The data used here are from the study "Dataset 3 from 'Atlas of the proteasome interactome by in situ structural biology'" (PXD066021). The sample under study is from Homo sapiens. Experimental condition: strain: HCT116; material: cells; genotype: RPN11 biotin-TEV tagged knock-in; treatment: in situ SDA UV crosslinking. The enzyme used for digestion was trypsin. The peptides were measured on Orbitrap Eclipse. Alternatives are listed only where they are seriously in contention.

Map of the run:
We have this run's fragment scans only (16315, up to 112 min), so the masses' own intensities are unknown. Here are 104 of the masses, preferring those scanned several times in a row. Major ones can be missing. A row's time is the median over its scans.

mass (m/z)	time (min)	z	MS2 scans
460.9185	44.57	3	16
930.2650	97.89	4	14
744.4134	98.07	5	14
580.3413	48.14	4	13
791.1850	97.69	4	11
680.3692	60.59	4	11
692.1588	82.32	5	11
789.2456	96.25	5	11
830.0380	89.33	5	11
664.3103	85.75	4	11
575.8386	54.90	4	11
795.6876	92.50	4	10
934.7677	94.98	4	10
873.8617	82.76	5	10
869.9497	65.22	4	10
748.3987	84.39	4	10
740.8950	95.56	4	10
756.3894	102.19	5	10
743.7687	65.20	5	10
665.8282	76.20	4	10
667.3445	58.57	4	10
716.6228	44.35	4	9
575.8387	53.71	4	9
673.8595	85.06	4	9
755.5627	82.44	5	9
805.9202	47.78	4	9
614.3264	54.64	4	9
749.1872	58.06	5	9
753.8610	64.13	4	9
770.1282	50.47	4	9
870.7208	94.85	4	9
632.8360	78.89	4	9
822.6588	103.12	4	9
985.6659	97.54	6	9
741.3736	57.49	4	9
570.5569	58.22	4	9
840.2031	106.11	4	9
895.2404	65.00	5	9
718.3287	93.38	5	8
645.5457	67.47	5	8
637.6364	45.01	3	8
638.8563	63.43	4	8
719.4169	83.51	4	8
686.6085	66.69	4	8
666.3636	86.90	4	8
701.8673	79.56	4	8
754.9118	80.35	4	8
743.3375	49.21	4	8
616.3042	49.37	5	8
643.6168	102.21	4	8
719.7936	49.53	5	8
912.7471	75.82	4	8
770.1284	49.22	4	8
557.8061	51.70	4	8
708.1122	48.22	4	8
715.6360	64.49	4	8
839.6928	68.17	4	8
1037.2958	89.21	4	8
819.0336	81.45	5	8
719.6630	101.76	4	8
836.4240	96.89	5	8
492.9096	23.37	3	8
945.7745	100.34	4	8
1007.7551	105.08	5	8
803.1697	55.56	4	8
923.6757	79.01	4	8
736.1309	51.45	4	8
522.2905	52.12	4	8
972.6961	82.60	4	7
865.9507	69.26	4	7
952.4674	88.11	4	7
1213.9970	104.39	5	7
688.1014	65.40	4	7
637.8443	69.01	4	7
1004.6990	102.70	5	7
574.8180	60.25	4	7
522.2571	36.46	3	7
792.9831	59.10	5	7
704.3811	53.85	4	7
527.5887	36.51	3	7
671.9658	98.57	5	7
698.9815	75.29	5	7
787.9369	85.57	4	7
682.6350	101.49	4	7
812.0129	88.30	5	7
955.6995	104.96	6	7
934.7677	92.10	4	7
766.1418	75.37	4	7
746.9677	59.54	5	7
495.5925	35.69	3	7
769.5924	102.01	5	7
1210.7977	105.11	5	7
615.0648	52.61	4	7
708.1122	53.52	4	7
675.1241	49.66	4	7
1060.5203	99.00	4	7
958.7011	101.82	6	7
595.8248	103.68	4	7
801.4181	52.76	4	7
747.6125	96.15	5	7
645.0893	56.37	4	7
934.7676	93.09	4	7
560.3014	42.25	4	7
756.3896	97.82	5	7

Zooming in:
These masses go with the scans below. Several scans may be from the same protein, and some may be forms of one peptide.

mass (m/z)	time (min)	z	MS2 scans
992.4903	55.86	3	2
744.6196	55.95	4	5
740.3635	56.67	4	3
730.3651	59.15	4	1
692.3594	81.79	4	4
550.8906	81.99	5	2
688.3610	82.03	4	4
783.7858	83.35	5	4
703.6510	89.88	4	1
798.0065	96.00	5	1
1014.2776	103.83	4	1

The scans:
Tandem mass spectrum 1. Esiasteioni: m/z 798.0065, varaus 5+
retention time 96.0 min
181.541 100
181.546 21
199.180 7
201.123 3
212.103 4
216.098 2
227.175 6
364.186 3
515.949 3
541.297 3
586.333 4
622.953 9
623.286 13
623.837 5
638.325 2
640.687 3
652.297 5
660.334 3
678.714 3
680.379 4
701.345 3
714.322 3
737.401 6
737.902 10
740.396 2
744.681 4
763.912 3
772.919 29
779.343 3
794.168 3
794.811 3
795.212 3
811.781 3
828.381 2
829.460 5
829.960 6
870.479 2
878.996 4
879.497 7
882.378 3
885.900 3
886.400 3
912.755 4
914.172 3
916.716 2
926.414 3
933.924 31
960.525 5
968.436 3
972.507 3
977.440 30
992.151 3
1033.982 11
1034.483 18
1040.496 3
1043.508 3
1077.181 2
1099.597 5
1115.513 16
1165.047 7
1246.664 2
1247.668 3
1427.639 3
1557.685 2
Shortlist:
- LLSNEKIETAFLNALVYLSPNVEC[Carbamidomethyl]DLTYHNVYSR, probability 90%
Explained peaks: y5 = 638.325, y11 = 1427.639, y11 2+ = 714.322, y13 2+ = 828.381, y15 2+ = 933.924, y15 3+ = 622.953, y16 2+ = 977.440, y17 2+ = 1033.982, y18 2+ = 1115.513, y19 2+ = 1165.047, b2 = 227.175, b10 = 1099.597, b11 = 1246.664, b11 2+ = 623.837, b12 2+ = 680.379, b13 2+ = 737.401, b14 2+ = 772.919, b15 2+ = 829.460, b16 2+ = 878.996, b17 2+ = 960.525, y16-H2O 2+ = 968.436, b10-H2O 2+ = 541.297, b14-H2O 2+ = 763.912, b16-NH3 2+ = 870.479, a2 = 199.180, LS internal = 201.123, PN internal = 212.103, YLS internal = 364.186, y15 3+ M+1 = 623.286, b13 2+ M+1 = 737.902, b15 2+ M+1 = 829.960, b16 2+ M+1 = 879.497, y17 2+ M+1 = 1034.483, b11 M+1 = 1247.668

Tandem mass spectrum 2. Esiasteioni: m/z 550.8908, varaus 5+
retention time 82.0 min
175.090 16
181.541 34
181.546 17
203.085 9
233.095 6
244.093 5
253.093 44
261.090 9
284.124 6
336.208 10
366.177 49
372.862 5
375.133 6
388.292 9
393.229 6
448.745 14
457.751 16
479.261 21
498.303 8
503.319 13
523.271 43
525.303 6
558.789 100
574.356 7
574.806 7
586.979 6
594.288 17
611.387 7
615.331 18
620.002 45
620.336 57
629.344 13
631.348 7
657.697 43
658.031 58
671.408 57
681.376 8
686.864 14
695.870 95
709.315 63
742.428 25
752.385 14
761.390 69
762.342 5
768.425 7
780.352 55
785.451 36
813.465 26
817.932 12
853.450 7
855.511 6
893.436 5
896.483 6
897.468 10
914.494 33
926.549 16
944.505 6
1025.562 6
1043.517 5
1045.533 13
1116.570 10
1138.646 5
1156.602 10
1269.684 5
Shortlist:
- DHIIDDALVRLEMIAMENPADLKK, probability 99%
Explained peaks: y3 = 388.292, y4 = 503.319, y5 = 574.356, y6 = 671.408, y6 2+ = 336.208, y7 = 785.451, y7 2+ = 393.229, y8 = 914.494, y8 2+ = 457.751, y9 = 1045.533, y9 2+ = 523.271, y10 = 1116.570, y10 2+ = 558.789, y10 3+ = 372.862, y11 2+ = 615.331, y15 3+ = 586.979, y16 3+ = 620.002, y17 3+ = 657.697, y18 3+ = 681.376, b2 = 253.093, b3 = 366.177, b4 = 479.261, b5 = 594.288, b6 = 709.315, b7 = 780.352, b8 = 893.436, b10 2+ = 574.806, b11 2+ = 631.348, b12 2+ = 695.870, b13 2+ = 761.390, b14 2+ = 817.932, b15 2+ = 853.450, y7-NH3 = 768.425, y8-H2O = 896.483, y8-NH3 = 897.468, y8-H2O 2+ = 448.745, b7-H2O = 762.342, b12-H2O 2+ = 686.864, b13-H2O 2+ = 752.385, AM-CO internal = 175.090, AM internal = 203.085, EM-CO internal = 233.095, EN internal = 244.093, EM internal = 261.090, PAD internal = 284.124, MEN internal = 375.133, VRLE internal = 498.303, PADLK internal = 525.303, y16 3+ M+1 = 620.336, y17 3+ M+1 = 658.031

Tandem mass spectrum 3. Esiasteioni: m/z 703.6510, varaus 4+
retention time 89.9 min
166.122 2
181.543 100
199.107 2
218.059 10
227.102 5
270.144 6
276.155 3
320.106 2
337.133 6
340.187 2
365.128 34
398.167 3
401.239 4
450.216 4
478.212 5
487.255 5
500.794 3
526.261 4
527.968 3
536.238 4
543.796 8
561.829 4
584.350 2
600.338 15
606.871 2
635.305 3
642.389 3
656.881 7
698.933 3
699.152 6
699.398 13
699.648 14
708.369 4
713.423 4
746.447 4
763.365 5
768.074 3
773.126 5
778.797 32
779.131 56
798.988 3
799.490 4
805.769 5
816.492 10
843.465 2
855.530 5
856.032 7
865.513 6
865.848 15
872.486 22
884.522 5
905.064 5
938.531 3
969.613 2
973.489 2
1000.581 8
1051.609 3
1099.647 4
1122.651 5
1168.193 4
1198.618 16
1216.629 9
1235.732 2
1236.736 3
Shortlist:
- C[Carbamidomethyl]GFLPGNEKVLSLLALVKPEVWTLK, probability 99%
Explained peaks: y7 = 872.486, y8 = 1000.581, y8 2+ = 500.794, y9 = 1099.647, y10 2+ = 606.871, y11 2+ = 642.389, y12 2+ = 698.933, y14 2+ = 798.988, y15 2+ = 855.530, y16 2+ = 905.064, y20 3+ = 746.447, y21 3+ = 778.797, y22 3+ = 816.492, y23 3+ = 865.513, y24 3+ = 884.522, b2 = 218.059, b3 = 365.128, b4 = 478.212, b13 2+ = 708.369, a3 = 337.133, a4 = 450.216, precursor-H2O 4+ = 699.152, precursor-NH3 4+ = 699.398, PGNE internal = 398.167, PGNEK internal = 526.261, precursor-NH3 4+ M+1 = 699.648, y21 3+ M+1 = 779.131, y14 2+ M+1 = 799.490, y15 2+ M+1 = 856.032, y23 3+ M+1 = 865.848

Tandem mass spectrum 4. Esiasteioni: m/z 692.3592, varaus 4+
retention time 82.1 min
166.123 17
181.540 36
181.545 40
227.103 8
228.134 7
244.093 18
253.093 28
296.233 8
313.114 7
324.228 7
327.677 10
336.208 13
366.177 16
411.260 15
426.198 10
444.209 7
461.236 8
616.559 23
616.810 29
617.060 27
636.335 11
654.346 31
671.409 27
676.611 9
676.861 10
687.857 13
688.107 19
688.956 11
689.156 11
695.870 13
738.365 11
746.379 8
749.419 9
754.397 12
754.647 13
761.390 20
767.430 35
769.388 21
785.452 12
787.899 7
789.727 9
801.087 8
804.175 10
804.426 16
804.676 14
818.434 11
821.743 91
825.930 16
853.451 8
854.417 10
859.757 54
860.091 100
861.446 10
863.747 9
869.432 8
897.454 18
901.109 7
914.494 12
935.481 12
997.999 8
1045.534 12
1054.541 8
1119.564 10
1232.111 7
Relative to scan 2, the neutral mass is about 15.99 Da heavier. Recurring here: scan 2's b2, b3, b12 2+, y6, y6 2+, y7, y8 and y9. Moved by the same mass, divided by the ion's charge: scan 2's b13 2+ to 769.388, b14 2+ to 825.930, b15 2+ to 861.446.
Shortlist:
- DHIIDDALVRLEM[Oxidation]IAMENPADLKK, probability 90%
Explained peaks: y6 = 671.409, y6 2+ = 336.208, y7 = 785.452, y8 = 914.494, y9 = 1045.534, y21 3+ = 801.087, b2 = 253.093, b3 = 366.177, b12 2+ = 695.870, b13 2+ = 769.388, b14 2+ = 825.930, b15 2+ = 861.446, precursor-H2O 4+ = 687.857, precursor-NH3 4+ = 688.107

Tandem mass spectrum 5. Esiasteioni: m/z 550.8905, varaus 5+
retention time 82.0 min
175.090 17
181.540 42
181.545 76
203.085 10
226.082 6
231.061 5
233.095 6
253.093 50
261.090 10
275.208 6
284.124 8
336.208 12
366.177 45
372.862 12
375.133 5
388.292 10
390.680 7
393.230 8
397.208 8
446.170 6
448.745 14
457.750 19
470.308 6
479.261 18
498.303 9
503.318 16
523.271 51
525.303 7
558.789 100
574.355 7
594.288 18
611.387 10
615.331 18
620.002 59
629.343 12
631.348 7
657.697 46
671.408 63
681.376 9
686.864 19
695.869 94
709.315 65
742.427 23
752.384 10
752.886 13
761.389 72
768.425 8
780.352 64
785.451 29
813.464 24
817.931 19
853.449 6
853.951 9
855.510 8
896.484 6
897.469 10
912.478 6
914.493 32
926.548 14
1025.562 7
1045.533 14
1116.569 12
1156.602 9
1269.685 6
Same precursor as scan 2 and at about the same time. Recurring here: that scan's y9 2+, y10, y10 2+, y10 3+, y11 2+, y16 3+, y17 3+ and y18 3+.
Shortlist:
- DHIIDDALVRLEMIAMENPADLKK, probability 99%
Explained peaks: y2 = 275.208, y3 = 388.292, y4 = 503.318, y5 = 574.355, y6 = 671.408, y6 2+ = 336.208, y7 = 785.451, y7 2+ = 393.230, y8 = 914.493, y8 2+ = 457.750, y9 = 1045.533, y9 2+ = 523.271, y10 = 1116.569, y10 2+ = 558.789, y10 3+ = 372.862, y11 2+ = 615.331, y16 3+ = 620.002, y17 3+ = 657.697, y18 3+ = 681.376, b2 = 253.093, b3 = 366.177, b4 = 479.261, b5 = 594.288, b6 = 709.315, b7 = 780.352, b7 2+ = 390.680, b11 2+ = 631.348, b12 2+ = 695.869, b13 2+ = 761.389, b14 2+ = 817.931, b15 2+ = 853.449, y7-NH3 = 768.425, y8-H2O = 896.484, y8-NH3 = 897.469, y8-H2O 2+ = 448.745, b12-H2O 2+ = 686.864, b13-H2O 2+ = 752.384, AM-CO internal = 175.090, AM internal = 203.085, DD internal = 231.061, EM-CO internal = 233.095, EM internal = 261.090, PAD internal = 284.124, MEN internal = 375.133, PADL internal = 397.208, AMEN internal = 446.170, VRLE internal = 498.303, PADLK internal = 525.303, b13-H2O 2+ M+1 = 752.886, b15 2+ M+1 = 853.951

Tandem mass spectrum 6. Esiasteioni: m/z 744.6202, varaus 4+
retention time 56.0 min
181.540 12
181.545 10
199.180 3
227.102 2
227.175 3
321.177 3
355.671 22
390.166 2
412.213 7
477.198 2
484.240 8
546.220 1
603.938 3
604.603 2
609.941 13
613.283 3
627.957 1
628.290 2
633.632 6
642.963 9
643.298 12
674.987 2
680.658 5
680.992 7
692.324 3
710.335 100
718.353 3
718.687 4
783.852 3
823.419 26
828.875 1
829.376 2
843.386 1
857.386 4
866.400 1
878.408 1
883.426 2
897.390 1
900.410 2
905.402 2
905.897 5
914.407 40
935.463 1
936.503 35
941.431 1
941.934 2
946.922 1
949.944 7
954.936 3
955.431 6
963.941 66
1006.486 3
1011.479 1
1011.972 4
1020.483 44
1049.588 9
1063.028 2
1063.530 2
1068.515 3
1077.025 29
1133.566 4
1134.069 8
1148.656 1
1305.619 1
Shortlist:
- NGPDTERLPTSHTC[Carbamidomethyl]FNVLLLPEYSSK, probability 99%
Explained peaks: y3 = 321.177, y4 = 484.240, y5 = 613.283, y6 = 710.335, y6 2+ = 355.671, y7 = 823.419, y7 2+ = 412.213, y8 = 936.503, y9 = 1049.588, y10 = 1148.656, y24 3+ = 935.463, b8 = 883.426, b12 = 1305.619, b14 2+ = 783.852, b15 2+ = 857.386, b16 2+ = 914.407, b16 3+ = 609.941, b17 2+ = 963.941, b17 3+ = 642.963, b18 2+ = 1020.483, b18 3+ = 680.658, b19 2+ = 1077.025, b19 3+ = 718.353, b20 2+ = 1133.566, y6-H2O = 692.324, b8-NH3 = 866.400, b16-H2O 2+ = 905.402, b16-NH3 2+ = 905.897, b17-H2O 2+ = 954.936, b17-NH3 2+ = 955.431, b18-H2O 2+ = 1011.479, b18-NH3 2+ = 1011.972, b19-NH3 2+ = 1068.515, LL-CO internal = 199.180, PE internal = 227.102, LL internal = 227.175, PEY internal = 390.166, PEYS internal = 477.198, b17 3+ M+1 = 643.298, b18 3+ M+1 = 680.992, b19 3+ M+1 = 718.687, b20 2+ M+1 = 1134.069

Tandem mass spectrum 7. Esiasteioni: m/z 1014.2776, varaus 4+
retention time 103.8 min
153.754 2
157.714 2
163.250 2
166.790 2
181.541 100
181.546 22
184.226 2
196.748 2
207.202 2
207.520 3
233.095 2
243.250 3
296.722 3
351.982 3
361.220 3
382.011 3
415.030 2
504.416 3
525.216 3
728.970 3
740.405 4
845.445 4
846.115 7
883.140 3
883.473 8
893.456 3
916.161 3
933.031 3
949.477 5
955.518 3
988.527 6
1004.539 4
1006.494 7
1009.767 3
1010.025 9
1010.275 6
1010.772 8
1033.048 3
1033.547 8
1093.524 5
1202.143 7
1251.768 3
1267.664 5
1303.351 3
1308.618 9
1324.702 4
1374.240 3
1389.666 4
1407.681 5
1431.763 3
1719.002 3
Shortlist:
- LRGNIADPSSPELLHFLFGPLQMIVNTSGGPEFASSVR, probability 90%
Explained peaks: y3 = 361.220, y9 = 949.477, y10 = 1006.494, y11 = 1093.524, y13 = 1308.618, y14 = 1407.681, b7 = 740.405, b18 2+ = 1004.539, b19 2+ = 1033.048, b22 2+ = 1202.143, b23 2+ = 1267.664, b23 3+ = 845.445, b24 3+ = 883.140, b25 3+ = 916.161, y14-H2O = 1389.666, precursor-H2O 4+ = 1009.767, precursor-NH3 4+ = 1010.025, b24 3+ M+1 = 883.473, precursor-NH3 4+ M+1 = 1010.275

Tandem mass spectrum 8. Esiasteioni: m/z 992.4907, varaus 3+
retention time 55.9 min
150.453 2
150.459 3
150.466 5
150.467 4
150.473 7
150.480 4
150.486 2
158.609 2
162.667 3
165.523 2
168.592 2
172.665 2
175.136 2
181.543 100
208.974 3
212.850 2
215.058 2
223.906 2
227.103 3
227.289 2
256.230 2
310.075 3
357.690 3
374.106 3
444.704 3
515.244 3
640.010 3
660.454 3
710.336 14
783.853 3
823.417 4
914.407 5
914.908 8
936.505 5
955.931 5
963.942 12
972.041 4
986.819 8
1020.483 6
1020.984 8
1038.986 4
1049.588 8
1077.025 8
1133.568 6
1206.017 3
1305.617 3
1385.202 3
The same neutral mass as scan 6, at another charge and at about the same time. Shared peaks include that scan's b17 2+, b18 2+, b19 2+, b20 2+, y6, y7, y8 and y9.
Shortlist:
- NGPDTERLPTSHTC[Carbamidomethyl]FNVLLLPEYSSK, probability 90%
Explained peaks: y6 = 710.336, y7 = 823.417, y8 = 936.505, y9 = 1049.588, b12 = 1305.617, b14 2+ = 783.853, b16 2+ = 914.407, b17 2+ = 963.942, b18 2+ = 1020.483, b19 2+ = 1077.025, b20 2+ = 1133.568, precursor-NH3 3+ = 986.819, b16 2+ M+1 = 914.908, b18 2+ M+1 = 1020.984

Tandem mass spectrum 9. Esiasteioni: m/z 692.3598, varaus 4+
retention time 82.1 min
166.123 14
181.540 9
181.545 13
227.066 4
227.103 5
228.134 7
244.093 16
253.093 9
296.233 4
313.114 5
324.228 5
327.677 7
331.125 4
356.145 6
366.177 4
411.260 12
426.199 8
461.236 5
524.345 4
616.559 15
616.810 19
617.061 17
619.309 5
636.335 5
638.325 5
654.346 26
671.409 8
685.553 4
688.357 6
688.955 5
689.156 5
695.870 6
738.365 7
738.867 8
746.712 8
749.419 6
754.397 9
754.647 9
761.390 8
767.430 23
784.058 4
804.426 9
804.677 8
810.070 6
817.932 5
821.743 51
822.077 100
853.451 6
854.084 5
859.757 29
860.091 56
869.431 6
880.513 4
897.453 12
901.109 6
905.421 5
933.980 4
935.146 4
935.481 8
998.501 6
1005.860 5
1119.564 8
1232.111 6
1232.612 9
The same precursor as scan 4 and at about the same time. A modification may sit on another residue here, which would move the fragments between the two sites. Shared peaks include scan 4's b2, b3, b12 2+ and y6.
Shortlist:
- DHIIDDALVRLEMIAM[Oxidation]ENPADLKK, probability 90%
Explained peaks: y6 = 671.409, b2 = 253.093, b3 = 366.177, b12 2+ = 695.870, b13 2+ = 761.390, b14 2+ = 817.932, b15 2+ = 853.451

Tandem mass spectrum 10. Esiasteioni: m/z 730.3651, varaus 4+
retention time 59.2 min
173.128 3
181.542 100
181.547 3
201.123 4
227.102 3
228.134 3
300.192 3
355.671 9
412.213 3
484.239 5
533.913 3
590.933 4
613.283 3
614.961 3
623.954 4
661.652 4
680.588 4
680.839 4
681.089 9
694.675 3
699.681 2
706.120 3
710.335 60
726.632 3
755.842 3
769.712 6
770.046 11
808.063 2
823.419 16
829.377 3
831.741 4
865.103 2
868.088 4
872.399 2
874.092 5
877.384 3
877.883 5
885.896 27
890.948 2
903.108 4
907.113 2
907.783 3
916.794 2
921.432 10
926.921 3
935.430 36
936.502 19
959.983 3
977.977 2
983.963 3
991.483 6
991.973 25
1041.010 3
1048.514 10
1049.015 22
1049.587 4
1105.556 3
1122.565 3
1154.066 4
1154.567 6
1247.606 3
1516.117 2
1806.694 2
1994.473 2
Relative to scan 8, this peptide measures about 57.02 Da lighter. Shared peaks include that scan's y6, y7, y8 and y9. Shifted by that mass, divided by the ion's charge: scan 8's b16 2+ to 885.896, b17 2+ to 935.430, b18 2+ to 991.973, b19 2+ to 1048.514.
Shortlist:
- NGPDTERLPTSHTCFNVLLLPEYSSK, probability 90%
Explained peaks: y4 = 484.239, y5 = 613.283, y6 = 710.335, y6 2+ = 355.671, y7 = 823.419, y7 2+ = 412.213, y8 = 936.502, y9 = 1049.587, b16 2+ = 885.896, b16 3+ = 590.933, b17 2+ = 935.430, b17 3+ = 623.954, b18 2+ = 991.973, b18 3+ = 661.652, b19 2+ = 1048.514, b16-NH3 2+ = 877.384, b17-NH3 2+ = 926.921, PE internal = 227.102, b16-NH3 2+ M+1 = 877.883, b19 2+ M+1 = 1049.015

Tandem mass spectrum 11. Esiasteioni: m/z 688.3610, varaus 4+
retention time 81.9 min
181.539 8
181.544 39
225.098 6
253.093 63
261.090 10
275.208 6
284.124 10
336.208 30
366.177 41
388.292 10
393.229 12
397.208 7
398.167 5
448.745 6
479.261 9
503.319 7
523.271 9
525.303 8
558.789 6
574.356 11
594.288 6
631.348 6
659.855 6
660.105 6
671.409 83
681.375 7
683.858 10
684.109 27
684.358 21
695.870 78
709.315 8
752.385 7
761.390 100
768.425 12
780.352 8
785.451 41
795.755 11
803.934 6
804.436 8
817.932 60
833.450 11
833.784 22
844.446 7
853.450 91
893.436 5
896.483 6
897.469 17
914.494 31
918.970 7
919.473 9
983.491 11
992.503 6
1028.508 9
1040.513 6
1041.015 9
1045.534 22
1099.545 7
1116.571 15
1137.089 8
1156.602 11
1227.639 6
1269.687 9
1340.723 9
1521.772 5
The same neutral mass as scan 5, in a different charge state and at about the same time. Shared peaks include that scan's y7, y7 2+, y8, y9, y9 2+, y10, y10 2+ and y18 3+.
Shortlist:
- DHIIDDALVRLEMIAMENPADLKK, probability 99%
Explained peaks: y2 = 275.208, y3 = 388.292, y4 = 503.319, y5 = 574.356, y6 = 671.409, y6 2+ = 336.208, y7 = 785.451, y7 2+ = 393.229, y8 = 914.494, y9 = 1045.534, y9 2+ = 523.271, y10 = 1116.571, y10 2+ = 558.789, y18 3+ = 681.375, y21 3+ = 795.755, y22 3+ = 833.450, b2 = 253.093, b3 = 366.177, b4 = 479.261, b5 = 594.288, b6 = 709.315, b7 = 780.352, b8 = 893.436, b9 = 992.503, b11 2+ = 631.348, b12 2+ = 695.870, b13 = 1521.772, b13 2+ = 761.390, b14 2+ = 817.932, b15 2+ = 853.450, b16 2+ = 918.970, b17 2+ = 983.491, b18 2+ = 1040.513, y7-NH3 = 768.425, y8-H2O = 896.483, y8-NH3 = 897.469, y8-H2O 2+ = 448.745, y9-NH3 = 1028.508, y10-NH3 = 1099.545, b13-H2O 2+ = 752.385, b15-H2O 2+ = 844.446, a2 = 225.098, precursor-H2O 4+ = 683.858, precursor-NH3 4+ = 684.109, EM internal = 261.090, PAD internal = 284.124, PADL internal = 397.208, NPAD internal = 398.167, PADLK internal = 525.303, precursor-NH3 4+ M+1 = 684.358, y22 3+ M+1 = 833.784, b16 2+ M+1 = 919.473, b18 2+ M+1 = 1041.015

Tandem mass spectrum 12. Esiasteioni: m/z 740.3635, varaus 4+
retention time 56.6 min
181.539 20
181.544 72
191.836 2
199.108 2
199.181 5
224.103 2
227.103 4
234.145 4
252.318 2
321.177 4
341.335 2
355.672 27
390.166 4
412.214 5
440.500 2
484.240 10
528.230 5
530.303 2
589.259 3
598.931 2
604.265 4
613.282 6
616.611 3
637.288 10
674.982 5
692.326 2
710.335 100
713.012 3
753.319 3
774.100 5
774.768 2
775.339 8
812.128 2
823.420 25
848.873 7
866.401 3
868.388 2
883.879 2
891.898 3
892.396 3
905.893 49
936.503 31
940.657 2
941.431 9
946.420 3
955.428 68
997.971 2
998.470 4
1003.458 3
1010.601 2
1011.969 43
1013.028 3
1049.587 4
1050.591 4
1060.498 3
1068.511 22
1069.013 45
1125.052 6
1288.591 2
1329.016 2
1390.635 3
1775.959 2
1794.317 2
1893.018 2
Compared with scan 8, this peptide measures about 17.03 Da lighter. Recurring here: that scan's y6, y7, y8 and y9. Shifted by that mass, divided by the ion's charge: that scan's b12 to 1288.591, b14 2+ to 775.339, b16 2+ to 905.893, b17 2+ to 955.428, b18 2+ to 1011.969.
Shortlist:
- N[Ammonia-loss]GPDTERLPTSHTC[Carbamidomethyl]FNVLLLPEYSSK, probability 65%
Explained peaks: y2 = 234.145, y3 = 321.177, y4 = 484.240, y5 = 613.282, y6 = 710.335, y6 2+ = 355.672, y7 = 823.420, y7 2+ = 412.214, y8 = 936.503, y9 = 1049.587, b7 = 753.319, b8 = 866.401, b12 = 1288.591, b14 2+ = 775.339, b15 2+ = 848.873, b16 2+ = 905.893, b16 3+ = 604.265, b17 2+ = 955.428, b17 3+ = 637.288, b18 2+ = 1011.969, b18 3+ = 674.982, b19 2+ = 1068.511, b20 2+ = 1125.052, y6-H2O = 692.326, b9-NH3 = 946.420, b18-NH3 2+ = 1003.458, a3 = 224.103, PT internal = 199.108, PE internal = 227.103, PEY internal = 390.166, y9 M+1 = 1050.591, b19 2+ M+1 = 1069.013

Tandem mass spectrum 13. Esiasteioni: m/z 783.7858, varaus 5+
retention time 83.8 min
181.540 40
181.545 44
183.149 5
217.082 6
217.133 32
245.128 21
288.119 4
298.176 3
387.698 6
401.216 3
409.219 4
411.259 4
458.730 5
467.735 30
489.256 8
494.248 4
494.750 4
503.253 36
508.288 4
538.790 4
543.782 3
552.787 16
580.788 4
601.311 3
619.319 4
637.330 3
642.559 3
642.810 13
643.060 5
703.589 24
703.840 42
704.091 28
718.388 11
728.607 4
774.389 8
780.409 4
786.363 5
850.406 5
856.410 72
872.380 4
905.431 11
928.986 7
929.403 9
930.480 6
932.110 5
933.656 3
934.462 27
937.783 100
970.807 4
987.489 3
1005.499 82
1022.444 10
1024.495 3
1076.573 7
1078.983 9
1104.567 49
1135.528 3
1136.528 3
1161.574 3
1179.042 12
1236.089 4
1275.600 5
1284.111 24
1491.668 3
Shortlist:
- VREFSVTDAVPFPISLIWNHDSEDTEGVHEVFSR, probability 99%
Explained peaks: y3 = 409.219, y4 = 508.288, y5 = 637.330, y6 = 774.389, y6 2+ = 387.698, y8 = 930.480, y10 2+ = 580.788, y11 = 1275.600, y13 = 1491.668, y15 2+ = 872.380, y16 2+ = 929.403, y17 2+ = 1022.444, y18 2+ = 1078.983, y19 2+ = 1135.528, y20 2+ = 1179.042, y20 3+ = 786.363, y22 2+ = 1284.111, y22 3+ = 856.410, y23 3+ = 905.431, y24 3+ = 937.783, y25 3+ = 970.807, b5 = 619.319, b6 = 718.388, b8 = 934.462, b8 2+ = 467.735, b9 = 1005.499, b9 2+ = 503.253, b10 = 1104.567, b10 2+ = 552.787, b11 2+ = 601.311, b7-H2O 2+ = 401.216, b8-H2O 2+ = 458.730, b9-H2O = 987.489, b9-H2O 2+ = 494.248, b10-H2O 2+ = 543.782, a10 = 1076.573, TD internal = 217.082, PF-CO internal = 217.133, PF internal = 245.128, TDA internal = 288.119, PIS internal = 298.176, PISL internal = 411.259, b9-H2O 2+ M+1 = 494.750

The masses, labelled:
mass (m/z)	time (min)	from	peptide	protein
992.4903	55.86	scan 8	NGPDTERLPTSHTC[Carbamidomethyl]FNVLLLPEYSSK	UBE3A
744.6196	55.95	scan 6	NGPDTERLPTSHTC[Carbamidomethyl]FNVLLLPEYSSK	UBE3A
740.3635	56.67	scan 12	N[Ammonia-loss]GPDTERLPTSHTC[Carbamidomethyl]FNVLLLPEYSSK (uncertain)	UBE3A, if the peptide is right
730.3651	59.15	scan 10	NGPDTERLPTSHTCFNVLLLPEYSSK	UBE3A
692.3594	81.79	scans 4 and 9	DHIIDDALVRLEMIAM[Oxidation]ENPADLKK	UBE3A
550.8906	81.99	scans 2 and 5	DHIIDDALVRLEMIAMENPADLKK	UBE3A
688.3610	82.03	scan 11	DHIIDDALVRLEMIAMENPADLKK	UBE3A
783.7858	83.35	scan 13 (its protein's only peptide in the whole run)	VREFSVTDAVPFPISLIWNHDSEDTEGVHEVFSR	HSPH1 (rests on one peptide)
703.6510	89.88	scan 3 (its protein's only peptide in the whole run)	C[Carbamidomethyl]GFLPGNEKVLSLLALVKPEVWTLK	PSME2 (rests on one peptide)
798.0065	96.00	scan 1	LLSNEKIETAFLNALVYLSPNVEC[Carbamidomethyl]DLTYHNVYSR	UBE3A
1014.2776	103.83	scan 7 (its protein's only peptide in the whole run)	LRGNIADPSSPELLHFLFGPLQMIVNTSGGPEFASSVR	EPS8L1 (rests on one peptide)

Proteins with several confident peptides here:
- Scans 1, 2, 4, 5, 6, 8, 9, 10 and 11: 3 peptides of Ubiquitin-protein ligase E3A (UBE3A, Q05086). These scans cover residues 246-279, 530-553 and 830-855 of its 875 residues. Scan 12 may belong here too.